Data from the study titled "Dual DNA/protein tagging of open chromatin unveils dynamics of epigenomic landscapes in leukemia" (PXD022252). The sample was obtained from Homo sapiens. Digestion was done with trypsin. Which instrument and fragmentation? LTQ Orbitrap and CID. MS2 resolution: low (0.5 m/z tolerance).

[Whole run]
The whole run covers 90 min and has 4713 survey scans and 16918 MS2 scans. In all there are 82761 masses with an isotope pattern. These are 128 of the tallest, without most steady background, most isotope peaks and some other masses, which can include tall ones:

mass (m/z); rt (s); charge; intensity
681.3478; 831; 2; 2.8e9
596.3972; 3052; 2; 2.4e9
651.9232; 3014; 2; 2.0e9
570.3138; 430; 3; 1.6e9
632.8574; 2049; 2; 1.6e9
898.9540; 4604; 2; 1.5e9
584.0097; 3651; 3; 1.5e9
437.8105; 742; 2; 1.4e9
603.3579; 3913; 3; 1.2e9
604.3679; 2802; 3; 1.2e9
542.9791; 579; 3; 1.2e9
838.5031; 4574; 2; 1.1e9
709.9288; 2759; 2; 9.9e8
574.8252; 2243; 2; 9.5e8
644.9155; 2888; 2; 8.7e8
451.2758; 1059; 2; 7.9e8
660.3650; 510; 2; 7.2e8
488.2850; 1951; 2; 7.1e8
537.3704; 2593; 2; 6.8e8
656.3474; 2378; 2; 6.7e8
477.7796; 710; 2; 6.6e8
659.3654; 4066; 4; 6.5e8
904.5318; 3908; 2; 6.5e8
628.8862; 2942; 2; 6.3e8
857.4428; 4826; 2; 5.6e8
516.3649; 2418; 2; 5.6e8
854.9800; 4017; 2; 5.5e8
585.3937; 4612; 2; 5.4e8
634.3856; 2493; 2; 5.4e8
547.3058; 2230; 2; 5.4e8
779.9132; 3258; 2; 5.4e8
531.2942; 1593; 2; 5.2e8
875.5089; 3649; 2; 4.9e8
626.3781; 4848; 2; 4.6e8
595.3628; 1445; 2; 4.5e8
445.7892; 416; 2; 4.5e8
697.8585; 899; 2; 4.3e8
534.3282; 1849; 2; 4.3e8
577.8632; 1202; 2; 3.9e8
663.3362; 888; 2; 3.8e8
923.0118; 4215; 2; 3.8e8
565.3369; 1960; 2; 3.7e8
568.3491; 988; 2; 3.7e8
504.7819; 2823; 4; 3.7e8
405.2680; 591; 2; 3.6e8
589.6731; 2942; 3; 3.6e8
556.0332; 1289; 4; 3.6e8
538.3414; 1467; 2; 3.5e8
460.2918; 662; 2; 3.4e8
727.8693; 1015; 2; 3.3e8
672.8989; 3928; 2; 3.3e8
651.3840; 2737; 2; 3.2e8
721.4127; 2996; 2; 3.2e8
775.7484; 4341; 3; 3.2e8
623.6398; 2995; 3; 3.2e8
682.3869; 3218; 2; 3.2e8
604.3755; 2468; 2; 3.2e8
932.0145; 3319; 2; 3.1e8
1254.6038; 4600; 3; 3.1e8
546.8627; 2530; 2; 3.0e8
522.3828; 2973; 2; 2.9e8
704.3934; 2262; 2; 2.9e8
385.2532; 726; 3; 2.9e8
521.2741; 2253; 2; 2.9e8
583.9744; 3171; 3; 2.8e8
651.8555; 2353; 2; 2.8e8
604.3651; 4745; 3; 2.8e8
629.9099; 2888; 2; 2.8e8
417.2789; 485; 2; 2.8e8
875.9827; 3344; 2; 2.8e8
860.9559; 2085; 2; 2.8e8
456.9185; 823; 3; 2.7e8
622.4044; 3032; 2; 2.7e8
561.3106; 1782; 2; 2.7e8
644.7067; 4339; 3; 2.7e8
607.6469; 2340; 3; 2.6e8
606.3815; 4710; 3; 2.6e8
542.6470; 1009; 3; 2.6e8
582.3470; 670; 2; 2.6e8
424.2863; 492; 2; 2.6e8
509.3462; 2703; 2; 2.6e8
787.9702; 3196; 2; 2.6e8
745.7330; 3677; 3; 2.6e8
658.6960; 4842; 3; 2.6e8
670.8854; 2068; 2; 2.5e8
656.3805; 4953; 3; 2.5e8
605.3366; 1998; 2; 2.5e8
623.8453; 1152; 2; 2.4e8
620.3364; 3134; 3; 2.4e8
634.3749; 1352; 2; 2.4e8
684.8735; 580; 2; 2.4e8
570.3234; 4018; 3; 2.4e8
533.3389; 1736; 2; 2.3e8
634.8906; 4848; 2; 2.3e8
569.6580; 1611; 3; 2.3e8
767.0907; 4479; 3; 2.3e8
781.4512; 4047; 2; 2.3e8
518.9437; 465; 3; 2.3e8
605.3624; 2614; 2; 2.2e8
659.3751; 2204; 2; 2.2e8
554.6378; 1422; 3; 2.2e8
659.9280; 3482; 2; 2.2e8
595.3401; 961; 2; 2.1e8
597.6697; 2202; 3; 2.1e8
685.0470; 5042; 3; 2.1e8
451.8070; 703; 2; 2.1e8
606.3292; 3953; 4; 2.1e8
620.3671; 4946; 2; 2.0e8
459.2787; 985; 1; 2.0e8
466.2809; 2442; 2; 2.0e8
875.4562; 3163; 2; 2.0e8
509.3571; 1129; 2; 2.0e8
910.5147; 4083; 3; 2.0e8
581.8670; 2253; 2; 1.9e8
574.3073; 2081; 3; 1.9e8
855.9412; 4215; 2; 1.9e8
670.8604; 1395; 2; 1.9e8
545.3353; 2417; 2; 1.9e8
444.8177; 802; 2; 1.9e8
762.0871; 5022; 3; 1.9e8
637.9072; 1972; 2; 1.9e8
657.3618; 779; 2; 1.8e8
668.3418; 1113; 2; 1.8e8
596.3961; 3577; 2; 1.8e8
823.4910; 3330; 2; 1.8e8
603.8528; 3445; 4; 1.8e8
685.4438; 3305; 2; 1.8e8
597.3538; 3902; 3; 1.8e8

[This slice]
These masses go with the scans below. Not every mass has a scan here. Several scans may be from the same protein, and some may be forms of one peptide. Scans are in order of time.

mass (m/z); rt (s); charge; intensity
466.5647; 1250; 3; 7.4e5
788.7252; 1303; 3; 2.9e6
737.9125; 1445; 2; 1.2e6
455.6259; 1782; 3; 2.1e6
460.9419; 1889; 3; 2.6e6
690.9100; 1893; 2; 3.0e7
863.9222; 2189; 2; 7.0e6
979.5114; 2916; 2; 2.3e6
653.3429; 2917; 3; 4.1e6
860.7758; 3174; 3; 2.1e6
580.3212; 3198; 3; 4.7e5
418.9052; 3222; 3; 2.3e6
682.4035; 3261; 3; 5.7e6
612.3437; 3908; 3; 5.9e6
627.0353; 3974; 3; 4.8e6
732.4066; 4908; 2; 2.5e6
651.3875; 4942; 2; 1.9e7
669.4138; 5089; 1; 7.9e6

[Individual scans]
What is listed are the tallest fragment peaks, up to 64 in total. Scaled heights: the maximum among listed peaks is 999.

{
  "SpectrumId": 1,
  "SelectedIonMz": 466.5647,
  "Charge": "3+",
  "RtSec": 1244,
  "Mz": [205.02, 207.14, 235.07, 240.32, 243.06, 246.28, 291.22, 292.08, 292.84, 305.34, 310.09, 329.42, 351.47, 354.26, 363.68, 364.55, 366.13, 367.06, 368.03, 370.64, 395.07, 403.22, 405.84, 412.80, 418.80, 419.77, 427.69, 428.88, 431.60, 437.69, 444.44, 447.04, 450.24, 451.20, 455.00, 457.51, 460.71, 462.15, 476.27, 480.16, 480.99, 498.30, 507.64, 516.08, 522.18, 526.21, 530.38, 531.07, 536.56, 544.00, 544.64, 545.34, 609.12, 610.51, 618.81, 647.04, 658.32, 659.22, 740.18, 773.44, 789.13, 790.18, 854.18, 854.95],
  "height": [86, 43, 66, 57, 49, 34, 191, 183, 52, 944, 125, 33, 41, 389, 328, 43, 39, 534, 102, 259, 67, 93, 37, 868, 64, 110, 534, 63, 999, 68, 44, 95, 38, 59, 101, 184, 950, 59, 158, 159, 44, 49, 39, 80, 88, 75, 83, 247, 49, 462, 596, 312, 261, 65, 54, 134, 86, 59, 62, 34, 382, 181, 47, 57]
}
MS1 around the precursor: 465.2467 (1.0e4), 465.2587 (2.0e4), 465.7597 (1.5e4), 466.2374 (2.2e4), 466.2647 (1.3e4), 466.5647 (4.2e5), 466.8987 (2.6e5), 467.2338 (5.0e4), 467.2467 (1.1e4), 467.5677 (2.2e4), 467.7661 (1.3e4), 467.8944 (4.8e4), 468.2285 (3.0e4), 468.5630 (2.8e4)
Proposed sequence: [TMT6plex]-HLEMNPHFGS [very strong]
Protein: ATP-dependent RNA helicase A (DHX9, Q08211)
Matched peaks:
  305.34 b3 2+
  310.09 y3
  329.42 y6 2+
  363.68 b7 3+
  367.06 b1
  368.03 b1 isotope
  370.64 b4 2+
  395.07 y7 2+
  412.80 b8 3+
  427.69 b5 2+
  431.60 b9 3+
  447.04 y4
  460.71 prec-H2O 3+
  462.15 b2-H2O
  476.27 b6 2+
  480.16 b2
  480.99 b2 isotope
  516.08 y9 2+
  544.00 y5
  544.64 b7 2+
  609.12 b3
  647.04 b9 2+
  658.32 y6
  740.18 b4
  789.13 y7
  790.18 y7 isotope
  854.18 b5

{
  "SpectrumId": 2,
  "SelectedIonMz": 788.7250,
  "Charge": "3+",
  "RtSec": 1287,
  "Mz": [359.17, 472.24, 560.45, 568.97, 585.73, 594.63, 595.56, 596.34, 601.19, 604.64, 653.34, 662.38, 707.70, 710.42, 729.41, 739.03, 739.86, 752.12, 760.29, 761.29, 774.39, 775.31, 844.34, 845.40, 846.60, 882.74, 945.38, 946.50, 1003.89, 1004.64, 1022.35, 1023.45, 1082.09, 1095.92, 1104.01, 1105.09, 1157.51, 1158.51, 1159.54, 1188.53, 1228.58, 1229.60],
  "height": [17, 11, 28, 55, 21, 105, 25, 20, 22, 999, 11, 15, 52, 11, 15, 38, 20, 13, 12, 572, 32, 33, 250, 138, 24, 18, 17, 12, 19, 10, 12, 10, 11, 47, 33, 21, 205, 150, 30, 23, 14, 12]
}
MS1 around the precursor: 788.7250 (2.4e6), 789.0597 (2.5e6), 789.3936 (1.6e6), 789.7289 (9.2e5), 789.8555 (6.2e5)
Proposed sequence: [TMT6plex]-ELEQDTPDAPPRPTSYYR [very strong]
Protein: Peregrin (BRPF1, P55201)
Matched peaks:
  568.97 y9 2+
  601.19 b3
  604.64 y10 2+
  761.29 y13 2+
  844.34 b5
  845.40 b5 isotope
  1157.51 b8
  1158.51 b8 isotope

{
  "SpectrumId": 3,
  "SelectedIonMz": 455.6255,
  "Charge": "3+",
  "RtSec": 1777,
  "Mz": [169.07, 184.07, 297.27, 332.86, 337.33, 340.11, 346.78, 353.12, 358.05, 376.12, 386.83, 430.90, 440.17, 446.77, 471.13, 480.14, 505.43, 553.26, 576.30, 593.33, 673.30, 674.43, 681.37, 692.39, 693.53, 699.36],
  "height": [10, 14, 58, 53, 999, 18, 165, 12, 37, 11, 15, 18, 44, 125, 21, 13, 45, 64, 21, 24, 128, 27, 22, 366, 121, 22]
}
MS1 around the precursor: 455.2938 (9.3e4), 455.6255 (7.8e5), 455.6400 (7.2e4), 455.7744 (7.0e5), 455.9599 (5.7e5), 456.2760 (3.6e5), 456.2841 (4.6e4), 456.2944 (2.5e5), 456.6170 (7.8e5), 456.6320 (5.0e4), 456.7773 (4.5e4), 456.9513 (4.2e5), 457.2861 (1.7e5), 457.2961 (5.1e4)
Proposed sequence: [TMT6plex]-LHLVPAEK[TMT6plex] [very strong]
Protein: MAX gene-associated protein (MGA, Q8IWI9)
Matched peaks:
  297.27 b3 2+
  337.33 y4 2+
  346.78 b4 2+
  576.30 y3
  593.33 b3
  673.30 y4
  692.39 b4
  693.53 b4 isotope

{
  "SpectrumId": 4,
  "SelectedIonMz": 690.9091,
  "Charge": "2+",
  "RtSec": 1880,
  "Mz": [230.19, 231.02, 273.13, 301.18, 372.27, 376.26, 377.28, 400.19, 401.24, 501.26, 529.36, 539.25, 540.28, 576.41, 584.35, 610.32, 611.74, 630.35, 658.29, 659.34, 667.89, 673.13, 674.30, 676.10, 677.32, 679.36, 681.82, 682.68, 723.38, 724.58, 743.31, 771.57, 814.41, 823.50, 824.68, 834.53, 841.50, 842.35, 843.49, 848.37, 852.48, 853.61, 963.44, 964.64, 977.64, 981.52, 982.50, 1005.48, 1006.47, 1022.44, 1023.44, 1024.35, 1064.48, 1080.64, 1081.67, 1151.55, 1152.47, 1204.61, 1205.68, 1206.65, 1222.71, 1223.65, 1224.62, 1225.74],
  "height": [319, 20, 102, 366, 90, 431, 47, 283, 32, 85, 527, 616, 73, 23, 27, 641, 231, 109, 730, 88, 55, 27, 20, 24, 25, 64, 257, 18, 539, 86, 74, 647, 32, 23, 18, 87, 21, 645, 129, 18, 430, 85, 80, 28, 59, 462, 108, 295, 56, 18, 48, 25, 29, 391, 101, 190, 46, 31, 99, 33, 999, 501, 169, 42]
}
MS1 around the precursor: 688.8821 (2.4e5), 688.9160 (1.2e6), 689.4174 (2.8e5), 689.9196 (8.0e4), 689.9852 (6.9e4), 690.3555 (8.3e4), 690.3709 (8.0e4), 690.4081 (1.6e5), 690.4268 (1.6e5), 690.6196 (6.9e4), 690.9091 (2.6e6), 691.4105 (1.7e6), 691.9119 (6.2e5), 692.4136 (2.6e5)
Proposed sequence: [TMT6plex]-AVEELAYK[TMT6plex] [very strong]
Protein: BUD13 homolog (BUD13, Q9BRD0)
Matched peaks:
  273.13 a1
  301.18 b1
  372.27 a2
  376.26 y1
  377.28 y1 isotope
  400.19 b2
  401.24 b2 isotope
  501.26 a3
  529.36 b3
  539.25 y2
  540.28 y2 isotope
  610.32 y3
  630.35 a4
  658.29 b4
  659.34 b4 isotope
  681.82 prec-H2O 2+
  723.38 y4
  724.58 y4 isotope
  814.41 a6
  834.53 y5-H2O
  842.35 b6
  843.49 b6 isotope
  852.48 y5
  853.61 y5 isotope
  963.44 y6-H2O
  964.64 y6-H2O isotope
  981.52 y6
  982.50 y6 isotope
  1005.48 b7
  1006.47 b7 isotope
  1080.64 y7
  1081.67 y7 isotope

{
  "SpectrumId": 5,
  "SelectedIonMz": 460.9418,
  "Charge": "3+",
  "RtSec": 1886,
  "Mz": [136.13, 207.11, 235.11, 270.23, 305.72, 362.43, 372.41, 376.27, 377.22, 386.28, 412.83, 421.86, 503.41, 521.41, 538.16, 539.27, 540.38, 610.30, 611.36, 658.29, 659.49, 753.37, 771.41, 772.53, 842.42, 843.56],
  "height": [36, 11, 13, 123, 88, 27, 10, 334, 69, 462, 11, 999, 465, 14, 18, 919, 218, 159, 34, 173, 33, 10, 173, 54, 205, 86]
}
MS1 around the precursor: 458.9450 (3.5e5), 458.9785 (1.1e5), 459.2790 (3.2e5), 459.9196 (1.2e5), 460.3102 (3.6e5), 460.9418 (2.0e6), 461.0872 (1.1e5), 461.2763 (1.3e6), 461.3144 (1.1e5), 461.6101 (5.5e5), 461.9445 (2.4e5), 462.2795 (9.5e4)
Same neutral mass as scan 4, at another charge and at about the same time. Recurring here: that scan's b4, b6, y1, y2 and y3.
Proposed sequence: [TMT6plex]-AVEELAYK[TMT6plex] [very strong]
Protein: BUD13 homolog (BUD13, Q9BRD0)
Matched peaks:
  136.13 Imm-Y
  270.23 y2 2+
  305.72 y3 2+
  362.43 y4 2+
  376.27 y1
  386.28 b5 2+
  421.86 b6 2+
  503.41 b7 2+
  539.27 y2
  540.38 y2 isotope
  610.30 y3
  611.36 y3 isotope
  658.29 b4
  659.49 b4 isotope
  771.41 b5
  772.53 b5 isotope
  842.42 b6
  843.56 b6 isotope

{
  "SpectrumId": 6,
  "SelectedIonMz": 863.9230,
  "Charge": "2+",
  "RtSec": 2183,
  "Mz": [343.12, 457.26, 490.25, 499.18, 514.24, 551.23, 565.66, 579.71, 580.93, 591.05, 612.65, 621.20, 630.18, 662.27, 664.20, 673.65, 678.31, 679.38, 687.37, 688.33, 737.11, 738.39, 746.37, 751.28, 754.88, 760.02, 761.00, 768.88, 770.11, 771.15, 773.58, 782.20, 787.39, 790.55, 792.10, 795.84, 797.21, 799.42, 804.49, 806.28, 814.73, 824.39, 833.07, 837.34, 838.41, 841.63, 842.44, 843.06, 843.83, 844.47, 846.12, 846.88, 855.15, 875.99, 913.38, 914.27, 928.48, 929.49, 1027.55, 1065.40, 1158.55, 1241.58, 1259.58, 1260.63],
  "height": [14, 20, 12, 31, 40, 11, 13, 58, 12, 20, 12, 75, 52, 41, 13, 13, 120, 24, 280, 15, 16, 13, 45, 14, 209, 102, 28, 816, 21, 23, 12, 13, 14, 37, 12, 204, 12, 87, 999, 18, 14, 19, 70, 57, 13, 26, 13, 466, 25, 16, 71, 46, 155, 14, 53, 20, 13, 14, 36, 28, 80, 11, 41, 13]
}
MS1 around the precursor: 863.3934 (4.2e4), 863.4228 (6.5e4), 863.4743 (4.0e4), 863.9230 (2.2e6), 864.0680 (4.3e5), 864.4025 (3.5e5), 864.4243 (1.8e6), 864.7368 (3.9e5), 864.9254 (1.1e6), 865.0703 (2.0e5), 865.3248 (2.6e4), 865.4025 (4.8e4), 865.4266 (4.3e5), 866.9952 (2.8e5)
Proposed sequence: [TMT6plex]-LFTAHNNMTNYAT [very strong]
Protein: ATP-dependent RNA helicase A (DHX9, Q08211)
Matched peaks:
  457.26 b6 2+
  514.24 b7 2+
  579.71 b8 2+
  662.27 b4
  678.31 b10-H2O 2+
  687.37 b10 2+
  760.02 b11-H2O 2+
  768.88 b11 2+
  795.84 b12-NH3 2+ or b12-H2O 2+
  799.42 b5
  804.49 b12 2+
  855.15 prec-H2O 2+
  913.38 b6
  914.27 b6 isotope
  1027.55 b7
  1065.40 y9
  1158.55 b8
  1259.58 b9
  1260.63 b9 isotope

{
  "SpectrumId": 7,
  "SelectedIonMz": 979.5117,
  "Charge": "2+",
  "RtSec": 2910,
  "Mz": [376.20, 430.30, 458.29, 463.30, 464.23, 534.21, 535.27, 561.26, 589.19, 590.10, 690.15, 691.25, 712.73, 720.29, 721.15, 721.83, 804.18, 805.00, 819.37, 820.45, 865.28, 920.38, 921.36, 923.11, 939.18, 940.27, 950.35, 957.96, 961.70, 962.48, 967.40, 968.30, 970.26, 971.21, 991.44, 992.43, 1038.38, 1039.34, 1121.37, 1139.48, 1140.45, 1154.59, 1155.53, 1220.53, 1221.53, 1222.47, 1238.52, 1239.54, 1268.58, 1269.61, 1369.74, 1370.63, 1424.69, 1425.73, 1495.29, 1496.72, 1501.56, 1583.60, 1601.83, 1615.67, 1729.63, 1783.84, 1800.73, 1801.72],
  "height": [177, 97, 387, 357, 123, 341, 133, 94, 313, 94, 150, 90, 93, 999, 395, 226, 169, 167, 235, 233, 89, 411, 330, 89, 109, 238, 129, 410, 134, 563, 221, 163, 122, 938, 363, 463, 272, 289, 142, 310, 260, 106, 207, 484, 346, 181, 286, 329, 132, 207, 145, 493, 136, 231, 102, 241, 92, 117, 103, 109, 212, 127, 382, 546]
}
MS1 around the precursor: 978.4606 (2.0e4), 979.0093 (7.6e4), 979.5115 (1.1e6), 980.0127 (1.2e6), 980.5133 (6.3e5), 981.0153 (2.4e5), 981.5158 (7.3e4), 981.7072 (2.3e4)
Proposed sequence: [TMT6plex]-NNMTNYATVWASK[TMT6plex] [very strong]
Protein: ATP-dependent RNA helicase A (DHX9, Q08211)
Matched peaks:
  376.20 y1
  430.30 a2
  458.29 b2
  463.30 y2
  464.23 y2 isotope
  534.21 y3
  535.27 y3 isotope
  561.26 a3
  589.19 b3
  590.10 b3 isotope
  690.15 b4
  720.29 y4
  721.15 y4 isotope
  804.18 b5
  819.37 y5
  920.38 y6
  950.35 b6-NH3
  967.40 b6
  968.30 b6 isotope
  970.26 prec-H2O 2+
  991.44 y7
  1038.38 b7
  1121.37 b8-H2O
  1139.48 b8
  1140.45 b8 isotope
  1154.59 y8
  1220.53 b9-H2O
  1221.53 b9-H2O isotope
  1238.52 b9
  1268.58 y9
  1369.74 y10
  1424.69 b10

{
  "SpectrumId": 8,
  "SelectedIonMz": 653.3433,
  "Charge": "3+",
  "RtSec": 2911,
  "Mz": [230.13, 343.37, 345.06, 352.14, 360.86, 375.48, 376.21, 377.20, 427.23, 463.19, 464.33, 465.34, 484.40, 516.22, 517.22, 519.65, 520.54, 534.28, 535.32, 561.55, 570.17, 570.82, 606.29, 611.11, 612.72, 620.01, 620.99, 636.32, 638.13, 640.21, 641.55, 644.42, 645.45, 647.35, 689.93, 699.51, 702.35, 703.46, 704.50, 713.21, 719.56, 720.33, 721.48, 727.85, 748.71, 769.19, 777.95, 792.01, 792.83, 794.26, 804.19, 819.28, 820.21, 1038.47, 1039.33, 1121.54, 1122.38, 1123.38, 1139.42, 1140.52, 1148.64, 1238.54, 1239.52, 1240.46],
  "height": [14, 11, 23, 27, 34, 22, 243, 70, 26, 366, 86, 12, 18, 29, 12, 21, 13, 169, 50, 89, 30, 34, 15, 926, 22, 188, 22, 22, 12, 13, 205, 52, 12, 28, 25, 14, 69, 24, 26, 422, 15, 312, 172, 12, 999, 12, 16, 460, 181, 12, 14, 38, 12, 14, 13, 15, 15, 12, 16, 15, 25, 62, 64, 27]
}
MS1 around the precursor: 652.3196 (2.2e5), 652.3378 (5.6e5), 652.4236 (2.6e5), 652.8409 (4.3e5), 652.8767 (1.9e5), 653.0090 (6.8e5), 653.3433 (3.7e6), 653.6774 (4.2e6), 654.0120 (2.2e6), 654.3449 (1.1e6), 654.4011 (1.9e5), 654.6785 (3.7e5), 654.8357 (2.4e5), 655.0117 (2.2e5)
The same neutral mass as scan 7, at another charge and at about the same time. The peaks in common include that scan's b8, b9, y1, y2, y3, y4 and y5.
Proposed sequence: [TMT6plex]-NNMTNYATVWASK[TMT6plex] [very strong]
Protein: ATP-dependent RNA helicase A (DHX9, Q08211)
Matched peaks:
  360.86 y4 2+
  376.21 y1
  377.20 y1 isotope
  463.19 y2
  464.33 y2 isotope
  516.22 y3-H2O
  517.22 y3-H2O isotope
  519.65 b7 2+
  534.28 y3
  535.32 y3 isotope
  561.55 b8-H2O 2+ or b8-NH3 2+
  570.17 b8 2+
  611.11 b9-H2O 2+
  620.01 b9 2+
  647.35 prec-H2O 3+
  702.35 y4-H2O
  703.46 y4-H2O isotope
  713.21 b10 2+
  720.33 y4
  721.48 y4 isotope
  748.71 b11 2+
  792.01 b12 2+
  819.28 y5
  820.21 y5 isotope
  1139.42 b8
  1140.52 b8 isotope
  1238.54 b9

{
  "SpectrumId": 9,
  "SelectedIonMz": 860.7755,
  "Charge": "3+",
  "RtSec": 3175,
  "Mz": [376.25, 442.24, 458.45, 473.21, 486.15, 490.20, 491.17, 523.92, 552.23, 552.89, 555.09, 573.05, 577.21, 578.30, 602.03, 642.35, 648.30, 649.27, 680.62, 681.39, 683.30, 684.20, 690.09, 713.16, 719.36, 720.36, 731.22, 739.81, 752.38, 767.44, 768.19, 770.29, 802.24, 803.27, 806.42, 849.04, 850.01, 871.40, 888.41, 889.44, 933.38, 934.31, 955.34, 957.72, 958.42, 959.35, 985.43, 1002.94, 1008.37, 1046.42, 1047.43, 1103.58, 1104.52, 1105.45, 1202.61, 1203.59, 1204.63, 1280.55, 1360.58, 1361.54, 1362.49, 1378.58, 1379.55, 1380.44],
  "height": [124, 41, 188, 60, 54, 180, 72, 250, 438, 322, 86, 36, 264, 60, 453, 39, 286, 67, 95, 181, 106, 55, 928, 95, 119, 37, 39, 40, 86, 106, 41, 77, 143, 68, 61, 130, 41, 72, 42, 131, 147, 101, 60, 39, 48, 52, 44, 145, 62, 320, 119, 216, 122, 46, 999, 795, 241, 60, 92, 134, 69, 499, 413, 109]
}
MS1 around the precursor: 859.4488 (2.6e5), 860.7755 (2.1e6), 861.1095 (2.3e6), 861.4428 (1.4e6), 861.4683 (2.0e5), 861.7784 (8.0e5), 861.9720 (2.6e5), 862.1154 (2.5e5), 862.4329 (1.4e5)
Proposed sequence: [TMT6plex]-DPLGASYLGVPSDADSSAASNK[TMT6plex] [very strong]
Protein: E3 ubiquitin-protein ligase HERC2 (HERC2, O95714)
Matched peaks:
  376.25 y1
  442.24 b2
  473.21 y2-NH3
  490.20 y2
  491.17 y2 isotope
  523.92 b8 2+
  552.23 b9 2+
  577.21 y3
  578.30 y3 isotope
  602.03 b10 2+
  648.30 y4
  649.27 y4 isotope
  683.30 b5
  684.20 b5 isotope
  690.09 y12 2+
  719.36 y5
  720.36 y5 isotope
  739.81 y13 2+
  752.38 b6-H2O
  770.29 b6
  806.42 y6
  933.38 b7
  934.31 b7 isotope
  985.43 y18 2+
  1002.94 b19 2+
  1008.37 y8
  1046.42 b8 or b20 2+
  1103.58 b9
  1104.52 b9 isotope
  1202.61 b10
  1203.59 b10 isotope
  1360.58 y12-H2O
  1361.54 y12-NH3
  1362.49 y12-NH3 isotope
  1378.58 y12
  1379.55 y12 isotope

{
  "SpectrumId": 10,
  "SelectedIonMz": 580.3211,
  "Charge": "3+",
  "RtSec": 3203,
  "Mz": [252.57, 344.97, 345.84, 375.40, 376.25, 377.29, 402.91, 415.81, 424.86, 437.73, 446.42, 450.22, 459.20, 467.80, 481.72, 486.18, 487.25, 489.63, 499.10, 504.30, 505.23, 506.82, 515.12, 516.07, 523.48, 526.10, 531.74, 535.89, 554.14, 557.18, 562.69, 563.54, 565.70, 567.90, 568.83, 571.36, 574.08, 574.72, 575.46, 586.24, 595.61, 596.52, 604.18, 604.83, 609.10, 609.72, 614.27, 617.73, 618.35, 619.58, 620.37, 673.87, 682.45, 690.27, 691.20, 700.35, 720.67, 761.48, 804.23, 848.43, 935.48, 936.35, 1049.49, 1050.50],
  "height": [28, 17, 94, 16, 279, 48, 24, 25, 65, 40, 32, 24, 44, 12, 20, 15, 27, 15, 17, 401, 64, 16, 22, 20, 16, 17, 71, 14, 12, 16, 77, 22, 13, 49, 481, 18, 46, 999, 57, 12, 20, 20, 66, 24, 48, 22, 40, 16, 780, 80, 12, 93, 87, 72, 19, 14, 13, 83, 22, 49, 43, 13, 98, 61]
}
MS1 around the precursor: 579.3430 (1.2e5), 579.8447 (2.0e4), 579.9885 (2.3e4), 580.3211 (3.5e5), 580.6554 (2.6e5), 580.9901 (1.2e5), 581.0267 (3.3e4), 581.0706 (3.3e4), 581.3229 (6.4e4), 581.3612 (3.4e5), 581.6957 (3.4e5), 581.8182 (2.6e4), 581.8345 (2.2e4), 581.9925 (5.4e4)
Proposed sequence: [TMT6plex]-LAAEFSSNWQK[TMT6plex] [very strong]
Protein: SUN domain-containing protein 2 (SUN2, Q9UH99)
Matched peaks:
  345.84 y3 2+
  376.25 y1
  377.29 y1 isotope
  415.81 b6-H2O 2+
  424.86 b6 2+
  446.42 y5 2+
  459.20 b7-H2O 2+
  487.25 y2-NH3
  504.30 y2
  505.23 y2 isotope
  614.27 b4
  618.35 b9 2+
  682.45 b10 2+
  761.48 b5
  848.43 b6
  935.48 b7
  936.35 b7 isotope
  1049.49 b8
  1050.50 b8 isotope

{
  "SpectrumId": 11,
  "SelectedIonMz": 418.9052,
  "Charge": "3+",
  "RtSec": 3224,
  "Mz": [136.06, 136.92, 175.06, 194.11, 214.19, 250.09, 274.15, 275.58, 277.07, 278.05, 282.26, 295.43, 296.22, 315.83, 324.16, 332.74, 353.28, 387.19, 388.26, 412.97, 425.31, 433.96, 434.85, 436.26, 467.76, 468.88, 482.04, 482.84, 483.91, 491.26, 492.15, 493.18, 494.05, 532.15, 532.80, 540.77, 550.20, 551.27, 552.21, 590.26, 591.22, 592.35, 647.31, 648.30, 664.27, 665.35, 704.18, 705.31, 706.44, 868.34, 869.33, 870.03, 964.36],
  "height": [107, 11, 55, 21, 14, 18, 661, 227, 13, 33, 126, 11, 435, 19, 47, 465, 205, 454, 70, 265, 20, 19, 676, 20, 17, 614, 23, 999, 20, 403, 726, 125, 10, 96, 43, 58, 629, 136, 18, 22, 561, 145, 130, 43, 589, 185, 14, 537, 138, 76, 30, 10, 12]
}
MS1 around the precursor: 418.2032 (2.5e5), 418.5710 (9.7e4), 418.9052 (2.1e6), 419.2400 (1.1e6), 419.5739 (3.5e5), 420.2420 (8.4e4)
Proposed sequence: [TMT6plex]-DFVNYLVR [very strong]
Protein: ATP-dependent RNA helicase A (DHX9, Q08211)
Matched peaks:
  136.06 Imm-Y
  175.06 y1
  194.11 y3 2+
  274.15 y2
  275.58 y4 2+
  296.22 b3 2+
  332.74 y5 2+
  353.28 b4 2+
  387.19 y3
  388.26 y3 isotope
  412.97 prec-H2O 3+
  434.85 b5 2+
  491.26 b6 2+
  492.15 b2
  493.18 b2 isotope
  532.15 b7-H2O 2+ or b7-NH3 2+
  540.77 b7 2+
  550.20 y4
  551.27 y4 isotope
  591.22 b3
  592.35 b3 isotope
  647.31 y5-NH3
  648.30 y5-NH3 isotope
  664.27 y5
  665.35 y5 isotope
  705.31 b4
  706.44 b4 isotope
  868.34 b5
  869.33 b5 isotope

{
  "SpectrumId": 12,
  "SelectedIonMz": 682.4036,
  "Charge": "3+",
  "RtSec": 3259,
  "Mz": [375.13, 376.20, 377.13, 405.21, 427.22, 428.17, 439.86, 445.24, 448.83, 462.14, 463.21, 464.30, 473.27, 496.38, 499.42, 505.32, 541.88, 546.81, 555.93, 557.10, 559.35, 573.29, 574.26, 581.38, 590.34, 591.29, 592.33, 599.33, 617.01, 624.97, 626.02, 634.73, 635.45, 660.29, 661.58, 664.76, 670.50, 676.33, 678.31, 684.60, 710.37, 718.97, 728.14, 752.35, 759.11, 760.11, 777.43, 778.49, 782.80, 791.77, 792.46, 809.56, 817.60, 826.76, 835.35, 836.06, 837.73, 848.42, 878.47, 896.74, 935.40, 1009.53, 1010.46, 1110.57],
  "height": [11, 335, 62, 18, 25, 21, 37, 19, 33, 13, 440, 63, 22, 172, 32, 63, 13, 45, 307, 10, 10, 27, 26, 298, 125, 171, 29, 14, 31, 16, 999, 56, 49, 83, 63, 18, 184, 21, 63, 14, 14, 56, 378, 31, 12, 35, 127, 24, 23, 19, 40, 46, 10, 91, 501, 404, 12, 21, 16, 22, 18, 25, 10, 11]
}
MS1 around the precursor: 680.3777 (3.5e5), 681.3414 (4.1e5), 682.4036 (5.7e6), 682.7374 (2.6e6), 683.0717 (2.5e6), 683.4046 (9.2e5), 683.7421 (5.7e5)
Proposed sequence: [TMT6plex]-VVAPNVSLTSAVSQSK[TMT6plex] [very strong]
Protein: Ski-like protein (SKIL, P12757)
Matched peaks:
  376.20 y1
  377.13 y1 isotope
  463.21 y2
  464.30 y2 isotope
  496.38 b8-H2O 2+
  499.42 b3
  505.32 b8 2+
  546.81 b9-H2O 2+
  555.93 b9 2+
  573.29 y3-H2O
  590.34 b10-H2O 2+
  591.29 y3
  592.33 y3 isotope
  626.02 b11-H2O 2+
  660.29 y4-H2O
  678.31 y4
  718.97 b13-H2O 2+
  728.14 b13 2+
  777.43 y5
  778.49 y5 isotope
  826.76 b15-H2O 2+ or b15-NH3 2+
  835.35 b15 2+
  848.42 y6
  1009.53 b8
  1010.46 b8 isotope
  1110.57 b9

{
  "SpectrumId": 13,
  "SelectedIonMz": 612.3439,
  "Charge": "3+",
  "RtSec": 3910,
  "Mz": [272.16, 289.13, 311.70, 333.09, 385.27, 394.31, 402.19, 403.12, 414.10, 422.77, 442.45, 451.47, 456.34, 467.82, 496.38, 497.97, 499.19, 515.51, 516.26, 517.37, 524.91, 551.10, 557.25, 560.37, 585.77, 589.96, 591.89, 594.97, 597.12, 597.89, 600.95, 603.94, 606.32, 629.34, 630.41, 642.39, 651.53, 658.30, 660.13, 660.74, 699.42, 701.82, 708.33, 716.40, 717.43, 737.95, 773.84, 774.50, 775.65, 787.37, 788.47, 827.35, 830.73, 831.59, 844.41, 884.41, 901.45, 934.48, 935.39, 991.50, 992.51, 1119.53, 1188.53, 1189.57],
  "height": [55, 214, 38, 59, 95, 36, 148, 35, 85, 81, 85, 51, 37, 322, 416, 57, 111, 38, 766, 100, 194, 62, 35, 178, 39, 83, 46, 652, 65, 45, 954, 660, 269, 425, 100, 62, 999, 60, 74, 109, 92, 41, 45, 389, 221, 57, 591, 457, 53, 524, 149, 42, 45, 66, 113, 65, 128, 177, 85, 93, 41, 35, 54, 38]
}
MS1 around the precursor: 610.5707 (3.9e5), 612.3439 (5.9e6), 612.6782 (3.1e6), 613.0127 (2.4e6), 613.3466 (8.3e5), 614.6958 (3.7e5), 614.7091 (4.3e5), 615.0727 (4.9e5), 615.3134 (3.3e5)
Proposed sequence: [TMT6plex]-LLTTEFGQSININR [very strong]
Protein: E3 ubiquitin-protein ligase HERC2 (HERC2, O95714)
Matched peaks:
  272.16 y2-NH3
  289.13 y2
  402.19 y3
  403.12 y3 isotope
  422.77 y7 2+
  442.45 y8-H2O 2+
  451.47 y8 2+
  456.34 b2
  467.82 b6 2+
  496.38 b7 2+
  499.19 y4-NH3
  516.26 y4
  517.37 y4 isotope
  524.91 y9 2+
  557.25 b3
  560.37 b8 2+
  594.97 b9-H2O 2+
  603.94 b9 2+
  606.32 prec-H2O 3+
  629.34 y5
  651.53 b10-H2O 2+
  658.30 b4
  660.74 b10 2+
  699.42 y6-NH3
  708.33 b11-H2O 2+
  716.40 y6
  737.95 y13-H2O 2+
  773.84 b12 2+
  787.37 b5
  788.47 b5 isotope
  844.41 y7
  884.41 y8-NH3
  901.45 y8
  934.48 b6
  935.39 b6 isotope
  991.50 b7
  992.51 b7 isotope
  1119.53 b8

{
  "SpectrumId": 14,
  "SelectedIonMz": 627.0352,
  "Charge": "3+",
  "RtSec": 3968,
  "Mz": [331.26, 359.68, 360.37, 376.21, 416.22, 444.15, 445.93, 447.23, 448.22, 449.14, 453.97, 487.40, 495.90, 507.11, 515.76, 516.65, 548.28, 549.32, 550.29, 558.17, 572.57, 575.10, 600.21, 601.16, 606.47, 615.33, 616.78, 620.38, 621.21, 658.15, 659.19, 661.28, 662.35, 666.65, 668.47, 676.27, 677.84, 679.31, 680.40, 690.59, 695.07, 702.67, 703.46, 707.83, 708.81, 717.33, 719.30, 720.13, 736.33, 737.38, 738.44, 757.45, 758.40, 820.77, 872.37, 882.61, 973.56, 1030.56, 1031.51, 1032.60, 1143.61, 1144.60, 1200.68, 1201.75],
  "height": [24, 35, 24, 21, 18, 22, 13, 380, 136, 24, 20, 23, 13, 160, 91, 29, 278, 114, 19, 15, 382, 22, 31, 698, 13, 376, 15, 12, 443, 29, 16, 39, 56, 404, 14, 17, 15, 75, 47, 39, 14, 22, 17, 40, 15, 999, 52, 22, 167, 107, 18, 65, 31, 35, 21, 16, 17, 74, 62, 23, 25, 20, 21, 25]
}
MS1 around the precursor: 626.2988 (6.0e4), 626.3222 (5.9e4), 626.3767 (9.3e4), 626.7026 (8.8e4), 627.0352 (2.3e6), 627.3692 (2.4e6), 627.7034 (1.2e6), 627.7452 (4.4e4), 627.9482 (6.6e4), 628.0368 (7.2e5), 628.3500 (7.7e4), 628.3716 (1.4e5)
Proposed sequence: [TMT6plex]-TLTIVDTGIGMTK[TMT6plex]A [weak]; alternatively [TMT6plex]-TLTLVDTGIGMTK[TMT6plex]A [weak]
Mass alone cannot separate the I and L versions.
Protein: Heat shock protein HSP 90-alpha (HSP90AA1, P07900) (or a close relative)
Matched peaks (top candidate):
  444.15 b2
  447.23 y2
  448.22 y2 isotope
  487.40 b7 2+
  507.11 b8-H2O 2+ or b8-NH3 2+
  515.76 b8 2+
  548.28 y3
  549.32 y3 isotope
  572.57 b9 2+
  601.16 b10 2+
  621.21 prec-H2O 3+
  661.28 y4-H2O
  662.35 y4-NH3
  666.65 b11 2+
  679.31 y4
  707.83 b12-H2O 2+
  717.33 b12 2+
  719.30 y5-NH3
  720.13 y5-NH3 isotope
  736.33 y5
  757.45 b5
  758.40 b5 isotope
  872.37 b6
  1030.56 b8
  1031.51 b8 isotope
  1143.61 b9
  1144.60 b9 isotope
  1200.68 b10

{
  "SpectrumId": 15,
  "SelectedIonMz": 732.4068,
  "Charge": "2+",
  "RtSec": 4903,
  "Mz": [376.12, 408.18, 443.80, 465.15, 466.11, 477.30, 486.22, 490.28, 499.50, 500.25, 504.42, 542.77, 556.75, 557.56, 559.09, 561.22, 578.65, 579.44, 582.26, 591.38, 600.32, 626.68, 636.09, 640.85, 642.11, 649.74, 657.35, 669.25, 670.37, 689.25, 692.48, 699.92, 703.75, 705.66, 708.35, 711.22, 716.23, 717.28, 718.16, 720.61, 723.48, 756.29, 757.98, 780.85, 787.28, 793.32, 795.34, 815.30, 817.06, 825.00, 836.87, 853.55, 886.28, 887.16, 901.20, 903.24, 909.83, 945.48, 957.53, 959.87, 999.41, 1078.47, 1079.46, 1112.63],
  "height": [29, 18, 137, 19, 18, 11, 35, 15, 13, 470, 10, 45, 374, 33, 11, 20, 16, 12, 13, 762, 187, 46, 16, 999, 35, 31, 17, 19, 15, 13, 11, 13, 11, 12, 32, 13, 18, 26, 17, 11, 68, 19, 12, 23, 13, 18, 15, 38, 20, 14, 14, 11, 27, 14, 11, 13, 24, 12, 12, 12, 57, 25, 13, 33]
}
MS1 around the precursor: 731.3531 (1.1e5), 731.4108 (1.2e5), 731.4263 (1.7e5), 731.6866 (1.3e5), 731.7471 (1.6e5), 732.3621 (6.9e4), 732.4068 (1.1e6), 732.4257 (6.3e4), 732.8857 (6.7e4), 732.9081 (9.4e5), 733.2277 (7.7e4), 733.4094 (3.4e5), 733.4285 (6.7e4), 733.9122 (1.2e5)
Proposed sequence: [TMT6plex]-FSDHVALLSVF [very strong]
Protein: ATP-dependent RNA helicase A (DHX9, Q08211)
Matched peaks:
  500.25 b7 2+
  556.75 b8 2+
  561.22 b3-H2O
  591.38 b9-H2O 2+
  600.32 b9 2+
  640.85 b10-H2O 2+
  723.48 prec-H2O 2+
  815.30 b5
  886.28 b6
  887.16 b6 isotope
  999.41 b7
  1112.63 b8

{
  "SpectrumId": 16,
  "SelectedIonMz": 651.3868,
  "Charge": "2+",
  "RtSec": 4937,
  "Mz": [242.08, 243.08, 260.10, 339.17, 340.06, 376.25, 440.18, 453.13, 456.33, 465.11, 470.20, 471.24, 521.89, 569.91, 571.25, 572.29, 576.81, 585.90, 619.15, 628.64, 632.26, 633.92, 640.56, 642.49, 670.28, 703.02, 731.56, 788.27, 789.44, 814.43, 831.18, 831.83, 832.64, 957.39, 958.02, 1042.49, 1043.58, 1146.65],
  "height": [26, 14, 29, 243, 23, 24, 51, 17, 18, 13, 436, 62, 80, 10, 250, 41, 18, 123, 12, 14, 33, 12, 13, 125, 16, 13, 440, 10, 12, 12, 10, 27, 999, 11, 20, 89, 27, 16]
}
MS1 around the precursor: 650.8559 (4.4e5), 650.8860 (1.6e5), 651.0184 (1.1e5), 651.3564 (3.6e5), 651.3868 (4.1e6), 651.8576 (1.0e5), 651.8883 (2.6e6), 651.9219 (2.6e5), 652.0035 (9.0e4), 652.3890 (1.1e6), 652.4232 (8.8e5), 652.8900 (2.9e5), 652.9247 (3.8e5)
Proposed sequence: [TMT6plex]-GMTLVTPLQL [strong]
Protein: ATP-dependent RNA helicase A (DHX9, Q08211)
Matched peaks:
  242.08 y2-H2O
  260.10 y2
  470.20 y4
  471.24 y4 isotope
  571.25 y5
  572.29 y5 isotope
  632.26 b4
  642.49 prec-H2O 2+
  814.43 b6-H2O
  1042.49 b8
  1043.58 b8 isotope

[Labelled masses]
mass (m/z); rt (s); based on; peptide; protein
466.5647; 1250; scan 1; [TMT6plex]-HLEMNPHFGS; DHX9
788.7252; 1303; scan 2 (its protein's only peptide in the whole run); [TMT6plex]-ELEQDTPDAPPRPTSYYR; BRPF1 (rests on one peptide)
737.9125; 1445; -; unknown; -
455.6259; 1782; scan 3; [TMT6plex]-LHLVPAEK[TMT6plex]; MGA
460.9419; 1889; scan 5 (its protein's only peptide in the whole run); [TMT6plex]-AVEELAYK[TMT6plex]; BUD13 (rests on one peptide)
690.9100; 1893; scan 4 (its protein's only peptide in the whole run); [TMT6plex]-AVEELAYK[TMT6plex]; BUD13 (rests on one peptide)
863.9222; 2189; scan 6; [TMT6plex]-LFTAHNNMTNYAT; DHX9
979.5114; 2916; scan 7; [TMT6plex]-NNMTNYATVWASK[TMT6plex]; DHX9
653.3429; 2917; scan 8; [TMT6plex]-NNMTNYATVWASK[TMT6plex]; DHX9
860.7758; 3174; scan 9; [TMT6plex]-DPLGASYLGVPSDADSSAASNK[TMT6plex]; HERC2
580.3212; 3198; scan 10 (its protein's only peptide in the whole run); [TMT6plex]-LAAEFSSNWQK[TMT6plex]; SUN2 (rests on one peptide)
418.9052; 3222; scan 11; [TMT6plex]-DFVNYLVR; DHX9
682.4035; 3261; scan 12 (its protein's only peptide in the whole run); [TMT6plex]-VVAPNVSLTSAVSQSK[TMT6plex]; SKIL (rests on one peptide)
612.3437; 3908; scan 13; [TMT6plex]-LLTTEFGQSININR; HERC2
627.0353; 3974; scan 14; [TMT6plex]-TLTIVDTGIGMTK[TMT6plex]A (I or L uncertain); HSP90AA1 (or a close relative)
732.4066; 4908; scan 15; [TMT6plex]-FSDHVALLSVF; DHX9
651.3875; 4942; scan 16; [TMT6plex]-GMTLVTPLQL; DHX9
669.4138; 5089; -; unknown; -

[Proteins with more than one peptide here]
- Scans 1, 6, 7, 8, 11, 15 and 16: 6 peptides of ATP-dependent RNA helicase A (DHX9, Q08211). These scans cover residues 64-71, 669-678, 738-755, 912-922 and 1058-1067 of its 1270 residues.
- Scans 9 and 13: 2 peptides of E3 ubiquitin-protein ligase HERC2 (HERC2, O95714). These scans cover residues 3345-3366 and 3781-3794 of its 4834 residues.